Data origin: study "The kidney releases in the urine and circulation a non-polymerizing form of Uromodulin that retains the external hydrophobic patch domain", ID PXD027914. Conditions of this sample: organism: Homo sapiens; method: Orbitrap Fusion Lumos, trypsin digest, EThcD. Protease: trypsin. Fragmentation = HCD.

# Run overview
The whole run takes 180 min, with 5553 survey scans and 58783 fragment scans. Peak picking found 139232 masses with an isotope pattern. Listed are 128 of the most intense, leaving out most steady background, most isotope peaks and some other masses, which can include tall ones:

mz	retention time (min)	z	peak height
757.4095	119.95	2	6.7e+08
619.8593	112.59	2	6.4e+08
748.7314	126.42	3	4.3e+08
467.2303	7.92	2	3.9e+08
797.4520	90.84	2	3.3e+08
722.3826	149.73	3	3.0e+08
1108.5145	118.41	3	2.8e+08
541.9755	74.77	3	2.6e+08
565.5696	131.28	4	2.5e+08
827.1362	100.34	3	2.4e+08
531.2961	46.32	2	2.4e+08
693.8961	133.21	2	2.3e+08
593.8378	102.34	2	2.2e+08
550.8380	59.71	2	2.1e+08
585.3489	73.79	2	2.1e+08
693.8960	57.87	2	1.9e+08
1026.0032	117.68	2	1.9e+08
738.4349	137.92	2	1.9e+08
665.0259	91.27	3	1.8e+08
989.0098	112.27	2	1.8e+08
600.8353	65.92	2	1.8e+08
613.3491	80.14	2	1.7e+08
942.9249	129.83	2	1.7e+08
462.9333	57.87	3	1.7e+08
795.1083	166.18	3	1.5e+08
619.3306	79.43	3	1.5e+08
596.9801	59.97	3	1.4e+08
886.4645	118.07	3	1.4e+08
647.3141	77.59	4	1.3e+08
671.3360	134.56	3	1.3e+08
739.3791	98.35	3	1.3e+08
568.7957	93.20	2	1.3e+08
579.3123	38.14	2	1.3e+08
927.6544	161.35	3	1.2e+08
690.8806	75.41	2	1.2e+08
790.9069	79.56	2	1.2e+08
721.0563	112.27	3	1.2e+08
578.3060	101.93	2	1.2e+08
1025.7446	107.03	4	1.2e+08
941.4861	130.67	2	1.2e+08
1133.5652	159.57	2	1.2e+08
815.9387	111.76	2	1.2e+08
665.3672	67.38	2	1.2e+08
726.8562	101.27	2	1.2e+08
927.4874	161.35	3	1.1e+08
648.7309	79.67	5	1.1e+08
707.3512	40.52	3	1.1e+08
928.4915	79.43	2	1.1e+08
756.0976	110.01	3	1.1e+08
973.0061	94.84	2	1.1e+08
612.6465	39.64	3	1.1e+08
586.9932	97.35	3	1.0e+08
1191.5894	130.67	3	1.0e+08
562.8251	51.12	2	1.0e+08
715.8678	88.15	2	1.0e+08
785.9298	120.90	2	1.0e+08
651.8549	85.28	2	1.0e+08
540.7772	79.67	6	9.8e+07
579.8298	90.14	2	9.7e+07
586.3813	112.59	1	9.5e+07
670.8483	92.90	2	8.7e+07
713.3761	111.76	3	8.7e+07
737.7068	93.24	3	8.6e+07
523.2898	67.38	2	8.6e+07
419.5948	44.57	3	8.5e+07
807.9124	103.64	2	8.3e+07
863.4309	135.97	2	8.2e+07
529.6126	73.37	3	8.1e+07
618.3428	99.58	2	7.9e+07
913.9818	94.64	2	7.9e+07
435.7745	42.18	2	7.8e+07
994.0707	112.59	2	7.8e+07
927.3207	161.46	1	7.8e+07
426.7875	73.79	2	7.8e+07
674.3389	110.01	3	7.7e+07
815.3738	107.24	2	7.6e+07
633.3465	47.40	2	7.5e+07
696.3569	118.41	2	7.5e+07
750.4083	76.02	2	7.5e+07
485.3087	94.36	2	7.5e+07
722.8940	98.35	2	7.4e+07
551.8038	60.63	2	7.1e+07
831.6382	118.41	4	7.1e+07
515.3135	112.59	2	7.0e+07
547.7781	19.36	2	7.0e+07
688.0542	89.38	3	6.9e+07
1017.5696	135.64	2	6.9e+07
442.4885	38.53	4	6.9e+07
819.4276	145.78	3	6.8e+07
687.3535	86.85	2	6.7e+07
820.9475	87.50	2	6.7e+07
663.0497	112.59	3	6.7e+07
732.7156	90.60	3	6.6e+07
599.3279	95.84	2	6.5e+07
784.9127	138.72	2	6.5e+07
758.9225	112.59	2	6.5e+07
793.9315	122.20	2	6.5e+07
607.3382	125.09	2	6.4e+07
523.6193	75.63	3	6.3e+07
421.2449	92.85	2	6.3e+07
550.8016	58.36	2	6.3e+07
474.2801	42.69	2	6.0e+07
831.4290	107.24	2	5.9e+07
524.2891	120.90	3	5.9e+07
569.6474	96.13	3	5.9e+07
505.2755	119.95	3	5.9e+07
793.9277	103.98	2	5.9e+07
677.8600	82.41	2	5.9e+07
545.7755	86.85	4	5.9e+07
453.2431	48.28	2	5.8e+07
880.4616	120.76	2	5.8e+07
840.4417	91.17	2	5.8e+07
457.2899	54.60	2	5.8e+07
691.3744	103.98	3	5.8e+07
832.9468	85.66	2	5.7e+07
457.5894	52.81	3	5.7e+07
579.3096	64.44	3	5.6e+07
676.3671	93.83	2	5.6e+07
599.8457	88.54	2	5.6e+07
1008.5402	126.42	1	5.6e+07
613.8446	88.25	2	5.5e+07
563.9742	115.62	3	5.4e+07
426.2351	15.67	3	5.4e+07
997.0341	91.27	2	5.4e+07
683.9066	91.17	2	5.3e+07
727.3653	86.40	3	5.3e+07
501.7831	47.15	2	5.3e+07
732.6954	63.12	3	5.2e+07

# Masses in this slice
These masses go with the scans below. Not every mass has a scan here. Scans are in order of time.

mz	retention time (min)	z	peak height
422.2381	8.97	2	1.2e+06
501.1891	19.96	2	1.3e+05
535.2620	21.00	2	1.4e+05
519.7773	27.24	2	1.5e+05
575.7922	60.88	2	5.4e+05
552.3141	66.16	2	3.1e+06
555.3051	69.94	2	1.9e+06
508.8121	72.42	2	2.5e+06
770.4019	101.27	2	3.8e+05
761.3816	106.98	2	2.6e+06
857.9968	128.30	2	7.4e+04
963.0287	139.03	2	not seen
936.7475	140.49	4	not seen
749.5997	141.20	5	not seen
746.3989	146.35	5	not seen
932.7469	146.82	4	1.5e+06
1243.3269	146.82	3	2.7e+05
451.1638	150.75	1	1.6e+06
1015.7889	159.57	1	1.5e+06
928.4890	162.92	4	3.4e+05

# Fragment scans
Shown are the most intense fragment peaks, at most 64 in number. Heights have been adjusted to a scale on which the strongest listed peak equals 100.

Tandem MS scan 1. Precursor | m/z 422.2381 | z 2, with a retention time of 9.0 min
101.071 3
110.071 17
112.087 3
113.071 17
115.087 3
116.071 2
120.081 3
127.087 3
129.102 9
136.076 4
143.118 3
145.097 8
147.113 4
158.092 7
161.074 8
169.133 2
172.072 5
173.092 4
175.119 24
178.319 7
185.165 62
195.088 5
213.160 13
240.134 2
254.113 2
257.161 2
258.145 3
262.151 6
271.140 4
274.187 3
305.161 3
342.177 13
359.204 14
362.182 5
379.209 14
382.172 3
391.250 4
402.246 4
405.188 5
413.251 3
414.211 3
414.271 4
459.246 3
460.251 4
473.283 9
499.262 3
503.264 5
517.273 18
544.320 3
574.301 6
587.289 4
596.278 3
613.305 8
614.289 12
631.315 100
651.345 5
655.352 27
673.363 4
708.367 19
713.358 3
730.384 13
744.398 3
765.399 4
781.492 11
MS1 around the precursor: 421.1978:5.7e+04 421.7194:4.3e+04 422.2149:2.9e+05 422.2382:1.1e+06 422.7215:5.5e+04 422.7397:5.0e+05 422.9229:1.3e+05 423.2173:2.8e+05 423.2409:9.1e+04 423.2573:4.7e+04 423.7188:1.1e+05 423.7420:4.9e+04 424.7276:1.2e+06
Candidates, best first:
  LVNGTPSR | secure, 99%
Fragment matches:
101.071 3 ?
110.071 17 ?
112.087 3 Imm-R-NH3
113.071 17 ?
115.087 3 ?
116.071 2 ?
120.081 3 ?
127.087 3 ?
129.102 9 ?
136.076 4 ?
143.118 3 ?
145.097 8 ?
147.113 4 ?
158.092 7 y1-NH3
161.074 8 ?
169.133 2 ?
172.072 5 int. NG
173.092 4 ?
175.119 24 y1
178.319 7 ?
185.165 62 a2
195.088 5 ?
213.160 13 b2
240.134 2 ?
254.113 2 ?
257.161 2 ?
258.145 3 ?
262.151 6 y2
271.140 4 int. VNG
274.187 3 ?
305.161 3 ?
342.177 13 y3-NH3
359.204 14 y3
362.182 5 ?
379.209 14 ?
382.172 3 ?
391.250 4 ?
402.246 4 ?
405.188 5 ?
413.251 3 ?
414.211 3 ?
414.271 4 ?
459.246 3 ?
460.251 4 y4
473.283 9 ?
499.262 3 y5-H2O
503.264 5 ?
517.273 18 y5
544.320 3 ?
574.301 6 ?
587.289 4 ?
596.278 3 ?
613.305 8 y6-H2O
614.289 12 y6-NH3
631.315 100 y6
651.345 5 b7-H2O
655.352 27 ?
673.363 4 ?
708.367 19 ?
713.358 3 y7-NH3
730.384 13 y7
744.398 3 ?
765.399 4 ?
781.492 11 ?

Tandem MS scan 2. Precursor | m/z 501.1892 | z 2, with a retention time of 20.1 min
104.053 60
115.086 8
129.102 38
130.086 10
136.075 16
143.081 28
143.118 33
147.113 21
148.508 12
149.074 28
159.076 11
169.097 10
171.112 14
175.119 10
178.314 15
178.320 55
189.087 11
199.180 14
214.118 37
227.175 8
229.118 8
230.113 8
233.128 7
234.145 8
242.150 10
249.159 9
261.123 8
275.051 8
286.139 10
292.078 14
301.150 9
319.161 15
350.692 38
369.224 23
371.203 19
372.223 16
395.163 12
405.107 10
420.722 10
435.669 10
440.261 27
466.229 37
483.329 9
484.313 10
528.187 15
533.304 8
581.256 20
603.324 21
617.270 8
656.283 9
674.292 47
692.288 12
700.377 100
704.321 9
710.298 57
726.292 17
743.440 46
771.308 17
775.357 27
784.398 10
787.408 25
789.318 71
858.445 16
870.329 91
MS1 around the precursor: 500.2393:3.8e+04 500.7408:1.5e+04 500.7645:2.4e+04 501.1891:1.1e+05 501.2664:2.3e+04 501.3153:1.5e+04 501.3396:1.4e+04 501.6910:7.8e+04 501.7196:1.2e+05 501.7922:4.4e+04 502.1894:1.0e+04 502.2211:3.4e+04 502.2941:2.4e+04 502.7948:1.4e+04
Candidates, best first:
  MC[Carbamidomethyl]EDFGDK | secure, 99%
Fragment matches:
104.053 60 Imm-M
115.086 8 ?
129.102 38 y1-H2O
130.086 10 y1-NH3
136.075 16 ?
143.081 28 ?
143.118 33 ?
147.113 21 y1
148.508 12 ?
149.074 28 ?
159.076 11 ?
169.097 10 ?
171.112 14 ?
175.119 10 ?
178.314 15 ?
178.320 55 ?
189.087 11 ?
199.180 14 ?
214.118 37 ?
227.175 8 ?
229.118 8 ?
230.113 8 ?
233.128 7 ?
234.145 8 ?
242.150 10 ?
249.159 9 ?
261.123 8 ?
275.051 8 ?
286.139 10 ?
292.078 14 b2
301.150 9 y3-H2O
319.161 15 y3
350.692 38 ?
369.224 23 ?
371.203 19 ?
372.223 16 ?
395.163 12 ?
405.107 10 int. C[Carbamidomethyl]ED
420.722 10 ?
435.669 10 y7 2+
440.261 27 ?
466.229 37 y4
483.329 9 ?
484.313 10 ?
528.187 15 ?
533.304 8 ?
581.256 20 y5
603.324 21 ?
617.270 8 ?
656.283 9 ?
674.292 47 ?
692.288 12 y6-H2O
700.377 100 ?
704.321 9 ?
710.298 57 y6
726.292 17 ?
743.440 46 ?
771.308 17 ?
775.357 27 ?
784.398 10 ?
787.408 25 ?
789.318 71 ?
858.445 16 ?
870.329 91 y7

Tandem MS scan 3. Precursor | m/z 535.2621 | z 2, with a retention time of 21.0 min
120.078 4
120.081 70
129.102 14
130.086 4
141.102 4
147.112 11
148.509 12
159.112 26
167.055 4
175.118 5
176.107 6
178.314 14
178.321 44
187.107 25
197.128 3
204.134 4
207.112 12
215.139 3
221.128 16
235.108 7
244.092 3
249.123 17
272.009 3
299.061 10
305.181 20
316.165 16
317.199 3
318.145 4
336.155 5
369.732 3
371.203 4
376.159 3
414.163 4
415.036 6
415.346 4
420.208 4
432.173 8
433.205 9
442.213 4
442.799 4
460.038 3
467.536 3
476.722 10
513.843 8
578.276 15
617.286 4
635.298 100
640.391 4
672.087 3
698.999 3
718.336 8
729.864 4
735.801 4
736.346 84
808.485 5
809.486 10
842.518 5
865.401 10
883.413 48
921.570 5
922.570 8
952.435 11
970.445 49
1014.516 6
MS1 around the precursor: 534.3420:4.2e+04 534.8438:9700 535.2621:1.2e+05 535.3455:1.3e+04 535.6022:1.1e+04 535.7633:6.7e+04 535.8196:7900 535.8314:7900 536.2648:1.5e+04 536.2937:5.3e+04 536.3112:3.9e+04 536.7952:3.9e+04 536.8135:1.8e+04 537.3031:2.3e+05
Candidates, best first:
  VSFTGGTDTGK | secure, 99%
Fragment matches:
120.078 4 ?
120.081 70 Imm-F
129.102 14 y1-H2O
130.086 4 y1-NH3
141.102 4 ?
147.112 11 y1
148.509 12 ?
159.112 26 a2
167.055 4 ?
175.118 5 ?
176.107 6 ?
178.314 14 ?
178.321 44 ?
187.107 25 b2
197.128 3 ?
204.134 4 y2
207.112 12 int. SF-CO
215.139 3 ?
221.128 16 int. FT-CO
235.108 7 int. SF
244.092 3 ?
249.123 17 int. FT
272.009 3 ?
299.061 10 ?
305.181 20 y3
316.165 16 b3-H2O
317.199 3 ?
318.145 4 int. SFT-H2O
336.155 5 int. SFT
369.732 3 ?
371.203 4 ?
376.159 3 ?
414.163 4 ?
415.036 6 ?
415.346 4 ?
420.208 4 y4
432.173 8 ?
433.205 9 y9-H2O 2+
442.213 4 y9 2+
442.799 4 ?
460.038 3 ?
467.536 3 ?
476.722 10 y10-H2O 2+
513.843 8 ?
578.276 15 y6
617.286 4 y7-H2O
635.298 100 y7
640.391 4 ?
672.087 3 ?
698.999 3 ?
718.336 8 y8-H2O
729.864 4 ?
735.801 4 ?
736.346 84 y8
808.485 5 ?
809.486 10 ?
842.518 5 ?
865.401 10 y9-H2O
883.413 48 y9
921.570 5 ?
922.570 8 ?
952.435 11 y10-H2O
970.445 49 y10
1014.516 6 ?

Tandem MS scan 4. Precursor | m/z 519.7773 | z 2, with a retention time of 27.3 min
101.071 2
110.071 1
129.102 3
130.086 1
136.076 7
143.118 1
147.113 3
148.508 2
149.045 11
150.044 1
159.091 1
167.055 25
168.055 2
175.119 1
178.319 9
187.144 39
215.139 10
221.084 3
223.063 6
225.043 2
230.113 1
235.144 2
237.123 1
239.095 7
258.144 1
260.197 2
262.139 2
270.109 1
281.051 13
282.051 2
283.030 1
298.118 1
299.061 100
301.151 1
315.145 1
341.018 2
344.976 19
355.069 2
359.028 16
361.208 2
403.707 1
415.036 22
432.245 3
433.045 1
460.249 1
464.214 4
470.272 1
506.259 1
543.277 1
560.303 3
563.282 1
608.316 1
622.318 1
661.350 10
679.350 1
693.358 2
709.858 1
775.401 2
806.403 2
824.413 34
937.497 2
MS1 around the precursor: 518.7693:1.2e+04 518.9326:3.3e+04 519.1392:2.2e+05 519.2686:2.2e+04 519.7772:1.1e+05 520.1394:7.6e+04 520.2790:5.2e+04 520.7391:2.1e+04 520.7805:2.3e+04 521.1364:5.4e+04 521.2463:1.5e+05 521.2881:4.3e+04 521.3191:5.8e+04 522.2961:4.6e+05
Candidates, best first:
  TLYTQAVDK | secure, 99%
Fragment matches:
101.071 2 Imm-Q
110.071 1 ?
129.102 3 y1-H2O
130.086 1 y1-NH3
136.076 7 Imm-Y
143.118 1 ?
147.113 3 y1
148.508 2 ?
149.045 11 ?
150.044 1 ?
159.091 1 ?
167.055 25 ?
168.055 2 ?
175.119 1 ?
178.319 9 ?
187.144 39 a2
215.139 10 b2
221.084 3 ?
223.063 6 ?
225.043 2 ?
230.113 1 ?
235.144 2 ?
237.123 1 ?
239.095 7 ?
258.144 1 ?
260.197 2 ?
262.139 2 y2
270.109 1 ?
281.051 13 ?
282.051 2 ?
283.030 1 ?
298.118 1 ?
299.061 100 ?
301.151 1 int. TQA
315.145 1 ?
341.018 2 ?
344.976 19 ?
355.069 2 ?
359.028 16 ?
361.208 2 y3
403.707 1 y7-H2O 2+
415.036 22 ?
432.245 3 y4
433.045 1 ?
460.249 1 y8-H2O 2+
464.214 4 int. YTQA
470.272 1 ?
506.259 1 int. LYTQ
543.277 1 y5-NH3
560.303 3 y5
563.282 1 ?
608.316 1 ?
622.318 1 ?
661.350 10 y6
679.350 1 ?
693.358 2 ?
709.858 1 ?
775.401 2 ?
806.403 2 y7-H2O
824.413 34 y7
937.497 2 y8

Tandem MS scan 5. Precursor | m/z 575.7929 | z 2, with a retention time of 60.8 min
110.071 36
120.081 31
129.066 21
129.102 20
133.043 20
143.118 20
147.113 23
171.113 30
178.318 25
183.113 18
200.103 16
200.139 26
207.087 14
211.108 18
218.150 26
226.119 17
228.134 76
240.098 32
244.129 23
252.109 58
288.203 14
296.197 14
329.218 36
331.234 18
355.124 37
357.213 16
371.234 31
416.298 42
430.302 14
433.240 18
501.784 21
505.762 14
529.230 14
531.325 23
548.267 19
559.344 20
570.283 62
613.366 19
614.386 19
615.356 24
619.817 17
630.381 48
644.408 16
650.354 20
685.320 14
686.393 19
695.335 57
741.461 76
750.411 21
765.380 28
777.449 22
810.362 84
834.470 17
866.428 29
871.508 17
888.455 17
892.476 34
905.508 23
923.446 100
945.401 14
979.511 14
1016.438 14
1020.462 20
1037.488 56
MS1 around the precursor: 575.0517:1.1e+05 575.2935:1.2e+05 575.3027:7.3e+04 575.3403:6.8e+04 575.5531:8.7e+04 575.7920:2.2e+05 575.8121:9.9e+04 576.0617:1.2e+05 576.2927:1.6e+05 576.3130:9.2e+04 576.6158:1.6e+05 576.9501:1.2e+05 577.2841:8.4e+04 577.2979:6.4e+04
Candidates, best first:
  INLDFDQSAK | secure, 99%
Fragment matches:
110.071 36 ?
120.081 31 Imm-F
129.066 21 ?
129.102 20 y1-H2O
133.043 20 ?
143.118 20 ?
147.113 23 y1
171.113 30 ?
178.318 25 ?
183.113 18 ?
200.103 16 ?
200.139 26 a2
207.087 14 ?
211.108 18 b2-NH3
218.150 26 y2
226.119 17 ?
228.134 76 b2
240.098 32 ?
244.129 23 ?
252.109 58 ?
288.203 14 ?
296.197 14 ?
329.218 36 ?
331.234 18 ?
355.124 37 ?
357.213 16 ?
371.234 31 ?
416.298 42 ?
430.302 14 ?
433.240 18 y4
501.784 21 ?
505.762 14 ?
529.230 14 ?
531.325 23 ?
548.267 19 y5
559.344 20 ?
570.283 62 ?
613.366 19 ?
614.386 19 ?
615.356 24 ?
619.817 17 ?
630.381 48 ?
644.408 16 ?
650.354 20 ?
685.320 14 ?
686.393 19 ?
695.335 57 y6
741.461 76 ?
750.411 21 ?
765.380 28 ?
777.449 22 ?
810.362 84 y7
834.470 17 ?
866.428 29 ?
871.508 17 ?
888.455 17 ?
892.476 34 ?
905.508 23 ?
923.446 100 y8
945.401 14 ?
979.511 14 ?
1016.438 14 ?
1020.462 20 y9-NH3
1037.488 56 y9
Probably mixed in: HNPLSHPGGLEVC[Carbamidomethyl]GTPIDLRK/4 at m/z 575.05, with b2 (252.109), y3 (416.298), y4 (531.325), y5 (644.408), y6 (741.461)

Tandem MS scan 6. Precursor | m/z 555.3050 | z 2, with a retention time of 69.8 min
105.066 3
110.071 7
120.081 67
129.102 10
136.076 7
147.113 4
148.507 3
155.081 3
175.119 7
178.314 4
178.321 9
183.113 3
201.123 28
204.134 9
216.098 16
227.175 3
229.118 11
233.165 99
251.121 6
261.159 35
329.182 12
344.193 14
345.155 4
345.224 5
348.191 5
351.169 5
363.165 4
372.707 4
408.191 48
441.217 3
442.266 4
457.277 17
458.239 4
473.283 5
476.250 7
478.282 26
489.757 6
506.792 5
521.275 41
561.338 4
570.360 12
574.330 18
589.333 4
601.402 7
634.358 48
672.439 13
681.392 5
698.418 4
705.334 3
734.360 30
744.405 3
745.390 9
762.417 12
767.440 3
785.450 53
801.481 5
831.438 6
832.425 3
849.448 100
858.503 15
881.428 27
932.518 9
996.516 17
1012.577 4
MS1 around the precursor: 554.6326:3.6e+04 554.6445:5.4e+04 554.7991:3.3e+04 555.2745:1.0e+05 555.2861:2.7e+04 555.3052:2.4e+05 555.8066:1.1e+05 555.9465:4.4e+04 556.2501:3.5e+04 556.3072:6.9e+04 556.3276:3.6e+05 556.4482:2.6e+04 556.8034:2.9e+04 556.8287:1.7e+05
Candidates, best first:
  LFSQLIGM[Oxidation]GK | secure, 99%
Fragment matches:
105.066 3 ?
110.071 7 ?
120.081 67 Imm-F
129.102 10 y1-H2O
136.076 7 ?
147.113 4 y1
148.507 3 ?
155.081 3 ?
175.119 7 ?
178.314 4 ?
178.321 9 ?
183.113 3 ?
201.123 28 ?
204.134 9 y2
216.098 16 int. SQ
227.175 3 int. LI
229.118 11 ?
233.165 99 a2
251.121 6 ?
261.159 35 b2
329.182 12 int. SQL
344.193 14 y4-CH4SO
345.155 4 int. FSQ-H2O
345.224 5 ?
348.191 5 b3
351.169 5 y3
363.165 4 int. FSQ
372.707 4 ?
408.191 48 y4
441.217 3 ?
442.266 4 int. SQLI
457.277 17 y5-CH4SO
458.239 4 b4-H2O
473.283 5 ?
476.250 7 b4
478.282 26 ?
489.757 6 y9-H2O 2+
506.792 5 ?
521.275 41 y5
561.338 4 a5
570.360 12 y6-CH4SO
574.330 18 ?
589.333 4 b5
601.402 7 ?
634.358 48 y6
672.439 13 ?
681.392 5 ?
698.418 4 y7-CH4SO
705.334 3 ?
734.360 30 ?
744.405 3 ?
745.390 9 y7-NH3
762.417 12 y7
767.440 3 ?
785.450 53 y8-CH4SO
801.481 5 ?
831.438 6 y8-H2O
832.425 3 y8-NH3
849.448 100 y8
858.503 15 ?
881.428 27 ?
932.518 9 y9-CH4SO
996.516 17 y9
1012.577 4 ?

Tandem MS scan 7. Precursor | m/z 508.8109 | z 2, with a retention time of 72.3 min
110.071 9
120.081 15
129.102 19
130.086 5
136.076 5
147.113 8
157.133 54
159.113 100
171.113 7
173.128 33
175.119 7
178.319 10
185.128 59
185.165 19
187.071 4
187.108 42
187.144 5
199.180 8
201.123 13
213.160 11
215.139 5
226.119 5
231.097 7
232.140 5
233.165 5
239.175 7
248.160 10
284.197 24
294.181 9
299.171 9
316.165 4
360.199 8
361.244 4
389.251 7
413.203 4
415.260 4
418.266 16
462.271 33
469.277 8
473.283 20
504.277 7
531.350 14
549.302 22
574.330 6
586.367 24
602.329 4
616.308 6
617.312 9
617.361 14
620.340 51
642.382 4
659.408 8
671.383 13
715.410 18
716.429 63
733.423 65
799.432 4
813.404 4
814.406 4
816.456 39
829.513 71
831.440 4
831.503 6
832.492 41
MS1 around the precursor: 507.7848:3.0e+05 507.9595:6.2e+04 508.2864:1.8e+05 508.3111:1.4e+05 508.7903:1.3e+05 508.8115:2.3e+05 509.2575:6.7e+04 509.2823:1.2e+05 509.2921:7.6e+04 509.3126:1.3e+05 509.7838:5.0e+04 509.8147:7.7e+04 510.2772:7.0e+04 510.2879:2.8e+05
Candidates, best first:
  ALVLASPAFK | secure, 99%
Fragment matches:
110.071 9 ?
120.081 15 Imm-F
129.102 19 y1-H2O
130.086 5 y1-NH3
136.076 5 ?
147.113 8 y1
157.133 54 a2
159.113 100 ?
171.113 7 ?
173.128 33 ?
175.119 7 ?
178.319 10 ?
185.128 59 b2
185.165 19 ?
187.071 4 ?
187.108 42 ?
187.144 5 ?
199.180 8 ?
201.123 13 ?
213.160 11 ?
215.139 5 ?
226.119 5 ?
231.097 7 ?
232.140 5 ?
233.165 5 ?
239.175 7 ?
248.160 10 ?
284.197 24 b3
294.181 9 y2
299.171 9 ?
316.165 4 int. PAF
360.199 8 ?
361.244 4 ?
389.251 7 ?
413.203 4 ?
415.260 4 ?
418.266 16 ?
462.271 33 y4
469.277 8 ?
473.283 20 ?
504.277 7 ?
531.350 14 ?
549.302 22 y5
574.330 6 ?
586.367 24 ?
602.329 4 y6-H2O
616.308 6 ?
617.312 9 ?
617.361 14 ?
620.340 51 y6
642.382 4 ?
659.408 8 ?
671.383 13 ?
715.410 18 y7-H2O
716.429 63 ?
733.423 65 y7
799.432 4 ?
813.404 4 ?
814.406 4 ?
816.456 39 ?
829.513 71 ?
831.440 4 ?
831.503 6 ?
832.492 41 y8
Probably mixed in: SLTELLQGR/2 at m/z 508.79, with y1 (175.119), b2 (201.123), y2 (232.140), y3 (360.199), y4 (473.283), y5 (586.367), y7 (816.456)

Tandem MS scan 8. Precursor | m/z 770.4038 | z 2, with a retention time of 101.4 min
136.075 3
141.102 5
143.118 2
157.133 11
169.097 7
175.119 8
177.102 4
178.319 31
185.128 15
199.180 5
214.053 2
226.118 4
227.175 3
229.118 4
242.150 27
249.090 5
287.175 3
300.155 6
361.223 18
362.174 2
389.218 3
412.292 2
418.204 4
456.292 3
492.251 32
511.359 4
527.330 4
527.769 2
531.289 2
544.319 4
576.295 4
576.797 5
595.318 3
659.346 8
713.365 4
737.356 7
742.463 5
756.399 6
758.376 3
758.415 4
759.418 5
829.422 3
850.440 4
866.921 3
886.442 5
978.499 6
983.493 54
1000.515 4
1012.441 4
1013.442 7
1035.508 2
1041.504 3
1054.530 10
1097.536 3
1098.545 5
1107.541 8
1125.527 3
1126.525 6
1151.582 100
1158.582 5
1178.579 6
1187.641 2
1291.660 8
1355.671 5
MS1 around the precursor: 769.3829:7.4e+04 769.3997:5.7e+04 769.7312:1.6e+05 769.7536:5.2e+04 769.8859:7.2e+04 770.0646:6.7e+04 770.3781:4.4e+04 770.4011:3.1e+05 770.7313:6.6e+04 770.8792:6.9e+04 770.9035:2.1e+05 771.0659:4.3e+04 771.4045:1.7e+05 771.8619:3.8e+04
Candidates, best first:
  ALGFPAPGAYSVYAR | secure, 99%
Fragment matches:
136.075 3 Imm-Y
141.102 5 int. PA-CO
143.118 2 ?
157.133 11 a2
169.097 7 int. PA
175.119 8 y1
177.102 4 ?
178.319 31 ?
185.128 15 b2
199.180 5 ?
214.053 2 ?
226.118 4 int. APG
227.175 3 ?
229.118 4 ?
242.150 27 b3
249.090 5 ?
287.175 3 ?
300.155 6 ?
361.223 18 a4
362.174 2 ?
389.218 3 b4
412.292 2 ?
418.204 4 ?
456.292 3 ?
492.251 32 y9 2+
511.359 4 ?
527.330 4 ?
527.769 2 y10 2+
531.289 2 ?
544.319 4 ?
576.295 4 y11 2+
576.797 5 y11 2+ isotope
595.318 3 y5
659.346 8 ?
713.365 4 ?
737.356 7 ?
742.463 5 ?
756.399 6 ?
758.376 3 y6
758.415 4 ?
759.418 5 ?
829.422 3 y7
850.440 4 ?
866.921 3 ?
886.442 5 y8
978.499 6 ?
983.493 54 y9
1000.515 4 ?
1012.441 4 ?
1013.442 7 ?
1035.508 2 ?
1041.504 3 ?
1054.530 10 y10
1097.536 3 ?
1098.545 5 ?
1107.541 8 ?
1125.527 3 ?
1126.525 6 ?
1151.582 100 y11
1158.582 5 ?
1178.579 6 ?
1187.641 2 ?
1291.660 8 ?
1355.671 5 y13

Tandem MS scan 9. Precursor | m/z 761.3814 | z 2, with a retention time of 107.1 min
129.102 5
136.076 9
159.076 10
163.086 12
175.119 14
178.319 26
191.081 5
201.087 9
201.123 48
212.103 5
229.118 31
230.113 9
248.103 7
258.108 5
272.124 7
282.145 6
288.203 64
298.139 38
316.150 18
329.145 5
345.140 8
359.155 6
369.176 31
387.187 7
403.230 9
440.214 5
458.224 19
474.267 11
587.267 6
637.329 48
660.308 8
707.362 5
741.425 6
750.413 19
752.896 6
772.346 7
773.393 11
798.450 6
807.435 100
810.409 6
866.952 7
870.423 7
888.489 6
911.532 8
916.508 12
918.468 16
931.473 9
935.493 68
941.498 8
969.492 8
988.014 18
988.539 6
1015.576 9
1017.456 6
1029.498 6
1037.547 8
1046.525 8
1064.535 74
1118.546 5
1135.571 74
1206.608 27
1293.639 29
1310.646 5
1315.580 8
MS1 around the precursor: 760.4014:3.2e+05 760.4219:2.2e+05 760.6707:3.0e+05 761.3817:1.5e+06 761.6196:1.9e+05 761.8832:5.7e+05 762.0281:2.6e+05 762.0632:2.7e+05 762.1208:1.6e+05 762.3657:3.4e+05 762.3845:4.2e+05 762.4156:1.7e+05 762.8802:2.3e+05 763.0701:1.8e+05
Candidates, best first:
  DLSAAEQGIYADLR | probable, 95%
Fragment matches:
129.102 5 ?
136.076 9 Imm-Y
159.076 10 int. SA
163.086 12 ?
175.119 14 y1
178.319 26 ?
191.081 5 ?
201.087 9 int. AE
201.123 48 a2
212.103 5 int. SAA-H2O
229.118 31 b2
230.113 9 int. SAA
248.103 7 ?
258.108 5 int. EQ
272.124 7 int. AAE
282.145 6 ?
288.203 64 y2
298.139 38 b3-H2O
316.150 18 b3
329.145 5 int. AEQ
345.140 8 ?
359.155 6 int. SAAE
369.176 31 b4-H2O
387.187 7 b4
403.230 9 y3
440.214 5 b5-H2O
458.224 19 b5
474.267 11 y4
587.267 6 b6
637.329 48 y5
660.308 8 ?
707.362 5 ?
741.425 6 ?
750.413 19 y6
752.896 6 ?
772.346 7 b8
773.393 11 ?
798.450 6 ?
807.435 100 y7
810.409 6 ?
866.952 7 ?
870.423 7 ?
888.489 6 ?
911.532 8 ?
916.508 12 ?
918.468 16 y8-NH3
931.473 9 ?
935.493 68 y8
941.498 8 ?
969.492 8 ?
988.014 18 ?
988.539 6 ?
1015.576 9 ?
1017.456 6 ?
1029.498 6 ?
1037.547 8 ?
1046.525 8 y9-H2O
1064.535 74 y9
1118.546 5 y10-NH3
1135.571 74 y10
1206.608 27 y11
1293.639 29 y12
1310.646 5 ?
1315.580 8 ?

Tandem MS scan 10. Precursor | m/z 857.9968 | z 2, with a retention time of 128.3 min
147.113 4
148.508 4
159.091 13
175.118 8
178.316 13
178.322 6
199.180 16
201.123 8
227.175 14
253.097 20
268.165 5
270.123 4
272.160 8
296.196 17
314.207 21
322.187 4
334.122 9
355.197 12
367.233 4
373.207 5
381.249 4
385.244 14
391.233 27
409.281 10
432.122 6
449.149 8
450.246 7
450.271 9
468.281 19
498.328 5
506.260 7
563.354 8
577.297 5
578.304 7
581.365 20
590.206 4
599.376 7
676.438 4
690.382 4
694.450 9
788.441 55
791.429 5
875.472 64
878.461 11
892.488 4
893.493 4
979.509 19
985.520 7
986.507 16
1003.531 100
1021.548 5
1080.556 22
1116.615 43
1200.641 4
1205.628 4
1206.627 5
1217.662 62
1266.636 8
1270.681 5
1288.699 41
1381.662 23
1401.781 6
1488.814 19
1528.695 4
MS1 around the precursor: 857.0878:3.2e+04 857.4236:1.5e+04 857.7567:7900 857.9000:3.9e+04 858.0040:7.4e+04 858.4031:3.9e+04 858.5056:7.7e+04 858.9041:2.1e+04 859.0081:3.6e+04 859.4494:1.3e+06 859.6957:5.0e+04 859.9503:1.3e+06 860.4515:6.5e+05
Candidates, best first:
  IISLATIQSPLGAQFR | secure, 99%
Fragment matches:
147.113 4 ?
148.508 4 ?
159.091 13 ?
175.118 8 y1
178.316 13 ?
178.322 6 ?
199.180 16 a2
201.123 8 int. IS
227.175 14 b2
253.097 20 ?
268.165 5 int. PLG
270.123 4 ?
272.160 8 int. SLA
296.196 17 b3-H2O
314.207 21 b3
322.187 4 y2
334.122 9 ?
355.197 12 int. SPLG
367.233 4 ?
373.207 5 int. SLAT
381.249 4 ?
385.244 14 int. ISLA
391.233 27 ?
409.281 10 b4-H2O
432.122 6 ?
449.149 8 ?
450.246 7 y3
450.271 9 ?
468.281 19 ?
498.328 5 b5
506.260 7 ?
563.354 8 ?
577.297 5 ?
578.304 7 y5
581.365 20 b6-H2O
590.206 4 ?
599.376 7 b6
676.438 4 ?
690.382 4 ?
694.450 9 b7-H2O
788.441 55 y7
791.429 5 ?
875.472 64 y8
878.461 11 ?
892.488 4 ?
893.493 4 ?
979.509 19 ?
985.520 7 y9-H2O
986.507 16 y9-NH3
1003.531 100 y9
1021.548 5 ?
1080.556 22 ?
1116.615 43 y10
1200.641 4 y11-NH3
1205.628 4 ?
1206.627 5 ?
1217.662 62 y11
1266.636 8 ?
1270.681 5 y12-H2O
1288.699 41 y12
1381.662 23 ?
1401.781 6 y13
1488.814 19 y14
1528.695 4 ?
Probably mixed in: WM[Oxidation]DWTTSTLADPFK/2 at m/z 857.89, with y1 (147.113), b2 (334.122), y3 (391.233), b3 (449.149), y4 (506.260), y5 (577.297), y6 (690.382), y7 (791.429), y8 (878.461), y9 (979.509), y10 (1080.556), y11 (1266.636), y12 (1381.662), y13 (1528.695)

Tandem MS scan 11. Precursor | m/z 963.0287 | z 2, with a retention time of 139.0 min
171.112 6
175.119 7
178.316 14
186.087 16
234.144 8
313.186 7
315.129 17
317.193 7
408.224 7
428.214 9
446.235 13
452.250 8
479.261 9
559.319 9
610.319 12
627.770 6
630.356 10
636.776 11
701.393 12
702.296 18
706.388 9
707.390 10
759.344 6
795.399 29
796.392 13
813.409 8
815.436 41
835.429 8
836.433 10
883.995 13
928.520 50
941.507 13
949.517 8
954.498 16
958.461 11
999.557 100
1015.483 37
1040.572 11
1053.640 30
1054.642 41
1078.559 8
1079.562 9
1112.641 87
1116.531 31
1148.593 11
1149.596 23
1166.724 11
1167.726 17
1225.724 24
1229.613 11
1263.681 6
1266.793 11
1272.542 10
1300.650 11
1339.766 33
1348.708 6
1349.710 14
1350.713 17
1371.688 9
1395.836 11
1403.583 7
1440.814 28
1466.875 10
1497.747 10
Candidates, best first:
  AVADQTNLLALNAAIEAAR | probable, 85%
Fragment matches:
171.112 6 b2
175.119 7 y1
178.316 14 ?
186.087 16 int. NA
234.144 8 ?
313.186 7 ?
315.129 17 int. ADQ
317.193 7 y3
408.224 7 ?
428.214 9 ?
446.235 13 y4
452.250 8 ?
479.261 9 ?
559.319 9 y5
610.319 12 ?
627.770 6 ?
630.356 10 y6
636.776 11 ?
701.393 12 y7
702.296 18 ?
706.388 9 ?
707.390 10 ?
759.344 6 ?
795.399 29 b8-H2O
796.392 13 ?
813.409 8 b8
815.436 41 y8
835.429 8 ?
836.433 10 ?
883.995 13 ?
928.520 50 y9
941.507 13 ?
949.517 8 ?
954.498 16 ?
958.461 11 ?
999.557 100 y10
1015.483 37 ?
1040.572 11 ?
1053.640 30 ?
1054.642 41 ?
1078.559 8 ?
1079.562 9 ?
1112.641 87 y11
1116.531 31 ?
1148.593 11 ?
1149.596 23 ?
1166.724 11 ?
1167.726 17 ?
1225.724 24 y12
1229.613 11 ?
1263.681 6 ?
1266.793 11 ?
1272.542 10 ?
1300.650 11 ?
1339.766 33 y13
1348.708 6 ?
1349.710 14 b14-NH3
1350.713 17 b14-NH3 isotope
1371.688 9 ?
1395.836 11 ?
1403.583 7 ?
1440.814 28 y14
1466.875 10 ?
1497.747 10 ?

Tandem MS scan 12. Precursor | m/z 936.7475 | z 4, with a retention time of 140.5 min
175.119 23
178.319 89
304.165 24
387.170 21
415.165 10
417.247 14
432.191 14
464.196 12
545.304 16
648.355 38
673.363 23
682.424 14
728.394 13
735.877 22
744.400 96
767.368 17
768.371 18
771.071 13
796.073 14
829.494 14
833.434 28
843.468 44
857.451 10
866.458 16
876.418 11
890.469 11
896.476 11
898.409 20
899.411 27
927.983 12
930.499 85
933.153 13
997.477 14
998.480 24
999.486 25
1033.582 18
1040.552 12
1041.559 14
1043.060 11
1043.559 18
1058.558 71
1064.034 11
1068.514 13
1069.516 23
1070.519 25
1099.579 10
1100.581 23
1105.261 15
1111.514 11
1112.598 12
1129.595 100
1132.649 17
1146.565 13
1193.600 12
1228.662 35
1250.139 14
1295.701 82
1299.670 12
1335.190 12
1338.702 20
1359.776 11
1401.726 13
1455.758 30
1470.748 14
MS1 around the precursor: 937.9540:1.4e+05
Candidates, best first:
  QM[Oxidation]GVPVHINIEEIRKPELDGMLVAQSVAQQLER | probable, 90%
Fragment matches:
175.119 23 y1
178.319 89 ?
304.165 24 y2
387.170 21 ?
415.165 10 b4-NH3
417.247 14 y3
432.191 14 b4
464.196 12 ?
545.304 16 y4
648.355 38 ?
673.363 23 y5
682.424 14 ?
728.394 13 ?
735.877 22 ?
744.400 96 y6
767.368 17 ?
768.371 18 ?
771.071 13 ?
796.073 14 ?
829.494 14 ?
833.434 28 ?
843.468 44 y7
857.451 10 ?
866.458 16 ?
876.418 11 ?
890.469 11 ?
896.476 11 ?
898.409 20 ?
899.411 27 ?
927.983 12 ?
930.499 85 y8
933.153 13 ?
997.477 14 ?
998.480 24 ?
999.486 25 ?
1033.582 18 ?
1040.552 12 y9-H2O
1041.559 14 b18-H2O 2+
1043.060 11 ?
1043.559 18 ?
1058.558 71 y9
1064.034 11 ?
1068.514 13 ?
1069.516 23 ?
1070.519 25 ?
1099.579 10 ?
1100.581 23 ?
1105.261 15 ?
1111.514 11 ?
1112.598 12 ?
1129.595 100 y10
1132.649 17 ?
1146.565 13 ?
1193.600 12 b21-NH3 2+
1228.662 35 y11
1250.139 14 b22-NH3 2+
1295.701 82 ?
1299.670 12 b23-NH3 2+
1335.190 12 b24-NH3 2+
1338.702 20 ?
1359.776 11 ?
1401.726 13 ?
1455.758 30 y13-NH3
1470.748 14 ?

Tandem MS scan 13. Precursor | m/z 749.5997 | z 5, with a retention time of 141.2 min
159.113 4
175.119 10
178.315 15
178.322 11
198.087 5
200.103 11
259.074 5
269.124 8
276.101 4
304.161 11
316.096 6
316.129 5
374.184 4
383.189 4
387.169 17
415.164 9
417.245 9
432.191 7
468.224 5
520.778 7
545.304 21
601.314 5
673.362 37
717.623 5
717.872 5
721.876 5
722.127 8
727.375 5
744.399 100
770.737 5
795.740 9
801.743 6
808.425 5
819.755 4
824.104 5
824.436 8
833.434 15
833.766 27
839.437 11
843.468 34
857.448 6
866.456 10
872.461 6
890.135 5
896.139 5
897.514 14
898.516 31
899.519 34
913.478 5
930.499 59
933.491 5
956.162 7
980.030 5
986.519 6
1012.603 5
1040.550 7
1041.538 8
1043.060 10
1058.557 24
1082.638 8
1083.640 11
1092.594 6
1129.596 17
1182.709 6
The same neutral mass as scan 12, at another charge. Shared peaks include scan 12's y3, y4, y5, y6, y7, y8, y9 and y10.
Candidates, best first:
  QM[Oxidation]GVPVHINIEEIRKPELDGMLVAQSVAQQLER | secure, 99%
Fragment matches:
159.113 4 ?
175.119 10 y1
178.315 15 ?
178.322 11 ?
198.087 5 ?
200.103 11 int. AQ
259.074 5 b2-NH3
269.124 8 b3-CH4SO
276.101 4 b2
304.161 11 y2
316.096 6 b3-NH3
316.129 5 ?
374.184 4 b7-H2O 2+
383.189 4 b7 2+
387.169 17 ?
415.164 9 b4-NH3
417.245 9 y3
432.191 7 b4
468.224 5 ?
520.778 7 y9-H2O 2+
545.304 21 y4
601.314 5 ?
673.362 37 y5
717.623 5 ?
717.872 5 ?
721.876 5 ?
722.127 8 ?
727.375 5 y6-NH3
744.399 100 y6
770.737 5 ?
795.740 9 ?
801.743 6 b21 3+
808.425 5 ?
819.755 4 ?
824.104 5 ?
824.436 8 ?
833.434 15 ?
833.766 27 ?
839.437 11 b22 3+
843.468 34 y7
857.448 6 ?
866.456 10 ?
872.461 6 b23 3+
890.135 5 ?
896.139 5 b24 3+
897.514 14 ?
898.516 31 ?
899.519 34 ?
913.478 5 y8-NH3
930.499 59 y8
933.491 5 ?
956.162 7 ?
980.030 5 ?
986.519 6 ?
1012.603 5 ?
1040.550 7 y9-H2O
1041.538 8 y9-NH3
1043.060 10 ?
1058.557 24 y9
1082.638 8 ?
1083.640 11 ?
1092.594 6 ?
1129.596 17 y10
1182.709 6 ?

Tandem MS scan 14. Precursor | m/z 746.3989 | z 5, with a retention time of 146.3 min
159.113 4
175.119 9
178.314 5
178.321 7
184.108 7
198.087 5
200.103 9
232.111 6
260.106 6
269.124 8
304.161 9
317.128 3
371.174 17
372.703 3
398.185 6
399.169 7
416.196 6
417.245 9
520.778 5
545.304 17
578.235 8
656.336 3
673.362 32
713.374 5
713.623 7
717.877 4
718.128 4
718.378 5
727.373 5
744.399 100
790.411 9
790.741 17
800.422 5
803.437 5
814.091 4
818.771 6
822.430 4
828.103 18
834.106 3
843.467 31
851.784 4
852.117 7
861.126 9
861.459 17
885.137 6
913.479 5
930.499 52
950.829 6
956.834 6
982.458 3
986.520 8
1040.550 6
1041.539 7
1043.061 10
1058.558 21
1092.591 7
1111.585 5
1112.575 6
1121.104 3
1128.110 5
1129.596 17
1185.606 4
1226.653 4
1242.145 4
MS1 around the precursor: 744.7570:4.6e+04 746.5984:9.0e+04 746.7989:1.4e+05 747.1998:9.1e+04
Compared with scan 12, this peptide measures about 16.00 Da lighter. The peaks in common include scan 12's y3, y4, y5, y6, y7, y8, y9 and y10. Moved by the same mass: that scan's b4 to 416.196.
Candidates, best first:
  QMGVPVHINIEEIRKPELDGMLVAQSVAQQLER | probable, 90%
Fragment matches:
159.113 4 ?
175.119 9 y1
178.314 5 ?
178.321 7 ?
184.108 7 ?
198.087 5 ?
200.103 9 int. AQ
232.111 6 a2
260.106 6 b2
269.124 8 ?
304.161 9 y2
317.128 3 b3
371.174 17 ?
372.703 3 y6 2+
398.185 6 b4-H2O
399.169 7 b4-NH3
416.196 6 b4
417.245 9 y3
520.778 5 y9-H2O 2+
545.304 17 y4
578.235 8 ?
656.336 3 y5-NH3
673.362 32 y5
713.374 5 ?
713.623 7 ?
717.877 4 ?
718.128 4 ?
718.378 5 ?
727.373 5 y6-NH3
744.399 100 y6
790.411 9 ?
790.741 17 ?
800.422 5 b14-NH3 2+
803.437 5 ?
814.091 4 ?
818.771 6 ?
822.430 4 ?
828.103 18 ?
834.106 3 b22 3+
843.467 31 y7
851.784 4 ?
852.117 7 ?
861.126 9 ?
861.459 17 ?
885.137 6 ?
913.479 5 y8-NH3
930.499 52 y8
950.829 6 ?
956.834 6 ?
982.458 3 ?
986.520 8 ?
1040.550 6 y9-H2O
1041.539 7 y9-NH3
1043.061 10 ?
1058.558 21 y9
1092.591 7 ?
1111.585 5 y10-H2O
1112.575 6 y10-NH3
1121.104 3 ?
1128.110 5 ?
1129.596 17 y10
1185.606 4 b21-NH3 2+
1226.653 4 ?
1242.145 4 b22-NH3 2+

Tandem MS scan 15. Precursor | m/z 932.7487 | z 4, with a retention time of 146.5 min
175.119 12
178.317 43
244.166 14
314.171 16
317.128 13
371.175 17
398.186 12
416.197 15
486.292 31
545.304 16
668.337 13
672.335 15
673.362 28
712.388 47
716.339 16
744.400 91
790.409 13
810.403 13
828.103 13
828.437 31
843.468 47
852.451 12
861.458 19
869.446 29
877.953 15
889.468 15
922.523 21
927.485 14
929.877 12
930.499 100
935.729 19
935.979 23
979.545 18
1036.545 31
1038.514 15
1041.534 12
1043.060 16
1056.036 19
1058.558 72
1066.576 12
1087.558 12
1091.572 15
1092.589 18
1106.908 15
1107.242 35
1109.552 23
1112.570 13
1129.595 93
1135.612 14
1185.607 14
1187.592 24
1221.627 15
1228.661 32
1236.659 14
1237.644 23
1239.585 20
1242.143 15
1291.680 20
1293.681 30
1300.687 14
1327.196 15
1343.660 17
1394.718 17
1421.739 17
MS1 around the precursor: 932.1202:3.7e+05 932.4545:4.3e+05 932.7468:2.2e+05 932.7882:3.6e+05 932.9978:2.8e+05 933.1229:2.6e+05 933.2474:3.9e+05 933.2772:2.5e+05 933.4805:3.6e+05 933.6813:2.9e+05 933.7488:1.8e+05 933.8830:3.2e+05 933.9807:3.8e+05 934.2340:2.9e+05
The same neutral mass as scan 14, in a different charge state and at about the same time. Recurring here: scan 14's y1, y4, y5, y6, y7, y8, y9 and y10.
Candidates, best first:
  QMGVPVHINIEEIRKPELDGMLVAQSVAQQLER | probable, 90%
Fragment matches:
175.119 12 y1
178.317 43 ?
244.166 14 ?
314.171 16 ?
317.128 13 b3
371.175 17 ?
398.186 12 b4-H2O
416.197 15 b4
486.292 31 ?
545.304 16 y4
668.337 13 ?
672.335 15 ?
673.362 28 y5
712.388 47 ?
716.339 16 ?
744.400 91 y6
790.409 13 ?
810.403 13 ?
828.103 13 ?
828.437 31 ?
843.468 47 y7
852.451 12 ?
861.458 19 ?
869.446 29 ?
877.953 15 ?
889.468 15 ?
922.523 21 ?
927.485 14 ?
929.877 12 ?
930.499 100 y8
935.729 19 ?
935.979 23 ?
979.545 18 ?
1036.545 31 ?
1038.514 15 ?
1041.534 12 y9-NH3
1043.060 16 ?
1056.036 19 ?
1058.558 72 y9
1066.576 12 ?
1087.558 12 ?
1091.572 15 b19-NH3 2+
1092.589 18 ?
1106.908 15 ?
1107.242 35 ?
1109.552 23 ?
1112.570 13 y10-NH3
1129.595 93 y10
1135.612 14 ?
1185.607 14 b21-NH3 2+
1187.592 24 ?
1221.627 15 ?
1228.661 32 y11
1236.659 14 ?
1237.644 23 ?
1239.585 20 ?
1242.143 15 b22-NH3 2+
1291.680 20 b23-NH3 2+
1293.681 30 ?
1300.687 14 ?
1327.196 15 b24-NH3 2+
1343.660 17 ?
1394.718 17 ?
1421.739 17 ?
Probably mixed in: LGFDLVGYGC[Carbamidomethyl]TTC[Carbamidomethyl]IGNSGPLPEPIEK/3 at m/z 932.12, with y4 (486.292), y6 (712.388), y8 (922.523), y9 (979.545), y10 (1066.576), y12 (1237.644)

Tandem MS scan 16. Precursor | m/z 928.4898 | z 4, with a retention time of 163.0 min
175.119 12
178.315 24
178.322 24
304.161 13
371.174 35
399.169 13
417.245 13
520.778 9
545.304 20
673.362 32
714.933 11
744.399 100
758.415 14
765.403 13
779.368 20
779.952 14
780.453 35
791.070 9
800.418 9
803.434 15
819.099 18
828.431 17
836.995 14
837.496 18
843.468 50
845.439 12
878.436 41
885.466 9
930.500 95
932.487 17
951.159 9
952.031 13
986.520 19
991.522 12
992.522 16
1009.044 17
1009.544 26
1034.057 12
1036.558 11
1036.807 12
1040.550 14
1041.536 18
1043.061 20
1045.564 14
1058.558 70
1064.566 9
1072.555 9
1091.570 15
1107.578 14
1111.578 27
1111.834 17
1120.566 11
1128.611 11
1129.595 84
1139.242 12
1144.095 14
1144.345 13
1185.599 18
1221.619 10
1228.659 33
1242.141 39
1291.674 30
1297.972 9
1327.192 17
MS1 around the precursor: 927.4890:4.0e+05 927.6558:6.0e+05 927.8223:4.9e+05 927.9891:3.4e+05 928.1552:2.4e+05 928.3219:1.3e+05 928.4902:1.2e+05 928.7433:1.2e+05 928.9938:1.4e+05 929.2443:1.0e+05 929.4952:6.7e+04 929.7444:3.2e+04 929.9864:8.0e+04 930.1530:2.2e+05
Compared with scan 14, this peptide measures about 17.03 Da lighter. The peaks in common include that scan's y3, y4, y5, y6, y7, y8, y9 and y10. Moved by the same mass, divided by the ion's charge: scan 14's b4 to 399.169, b22 3+ to 828.431.
Candidates, best first:
  [Gln->pyro-Glu]-QMGVPVHINIEEIRKPELDGMLVAQSVAQQLER | secure, 99%
Fragment matches:
175.119 12 y1
178.315 24 ?
178.322 24 ?
304.161 13 y2
371.174 35 a4
399.169 13 b4
417.245 13 y3
520.778 9 y9-H2O 2+
545.304 20 y4
673.362 32 y5
714.933 11 ?
744.399 100 y6
758.415 14 ?
765.403 13 y14 2+
779.368 20 ?
779.952 14 ?
780.453 35 ?
791.070 9 ?
800.418 9 b14 2+
803.434 15 ?
819.099 18 ?
828.431 17 b22 3+
836.995 14 ?
837.496 18 ?
843.468 50 y7
845.439 12 b8
878.436 41 ?
885.466 9 ?
930.500 95 y8
932.487 17 ?
951.159 9 ?
952.031 13 ?
986.520 19 ?
991.522 12 ?
992.522 16 ?
1009.044 17 ?
1009.544 26 ?
1034.057 12 b18 2+
1036.558 11 ?
1036.807 12 ?
1040.550 14 y9-H2O
1041.536 18 y9-NH3
1043.061 20 ?
1045.564 14 ?
1058.558 70 y9
1064.566 9 ?
1072.555 9 b10
1091.570 15 b19 2+
1107.578 14 ?
1111.578 27 y10-H2O
1111.834 17 ?
1120.566 11 ?
1128.611 11 ?
1129.595 84 y10
1139.242 12 ?
1144.095 14 ?
1144.345 13 ?
1185.599 18 b21 2+
1221.619 10 ?
1228.659 33 y11
1242.141 39 b22 2+
1291.674 30 b23 2+
1297.972 9 ?
1327.192 17 b24 2+

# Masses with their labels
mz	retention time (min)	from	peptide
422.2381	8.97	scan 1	LVNGTPSR
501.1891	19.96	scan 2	MC[Carbamidomethyl]EDFGDK
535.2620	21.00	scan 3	VSFTGGTDTGK
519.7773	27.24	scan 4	TLYTQAVDK
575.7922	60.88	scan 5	INLDFDQSAK
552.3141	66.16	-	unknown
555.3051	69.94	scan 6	LFSQLIGM[Oxidation]GK
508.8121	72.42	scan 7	ALVLASPAFK
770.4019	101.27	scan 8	ALGFPAPGAYSVYAR
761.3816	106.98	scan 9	DLSAAEQGIYADLR
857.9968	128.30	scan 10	IISLATIQSPLGAQFR
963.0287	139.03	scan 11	AVADQTNLLALNAAIEAAR
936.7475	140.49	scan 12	QM[Oxidation]GVPVHINIEEIRKPELDGMLVAQSVAQQLER
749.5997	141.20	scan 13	QM[Oxidation]GVPVHINIEEIRKPELDGMLVAQSVAQQLER
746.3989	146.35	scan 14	QMGVPVHINIEEIRKPELDGMLVAQSVAQQLER
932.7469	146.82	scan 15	QMGVPVHINIEEIRKPELDGMLVAQSVAQQLER
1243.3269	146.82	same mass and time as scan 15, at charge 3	QMGVPVHINIEEIRKPELDGMLVAQSVAQQLER
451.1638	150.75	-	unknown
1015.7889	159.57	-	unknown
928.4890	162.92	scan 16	[Gln->pyro-Glu]-QMGVPVHINIEEIRKPELDGMLVAQSVAQQLER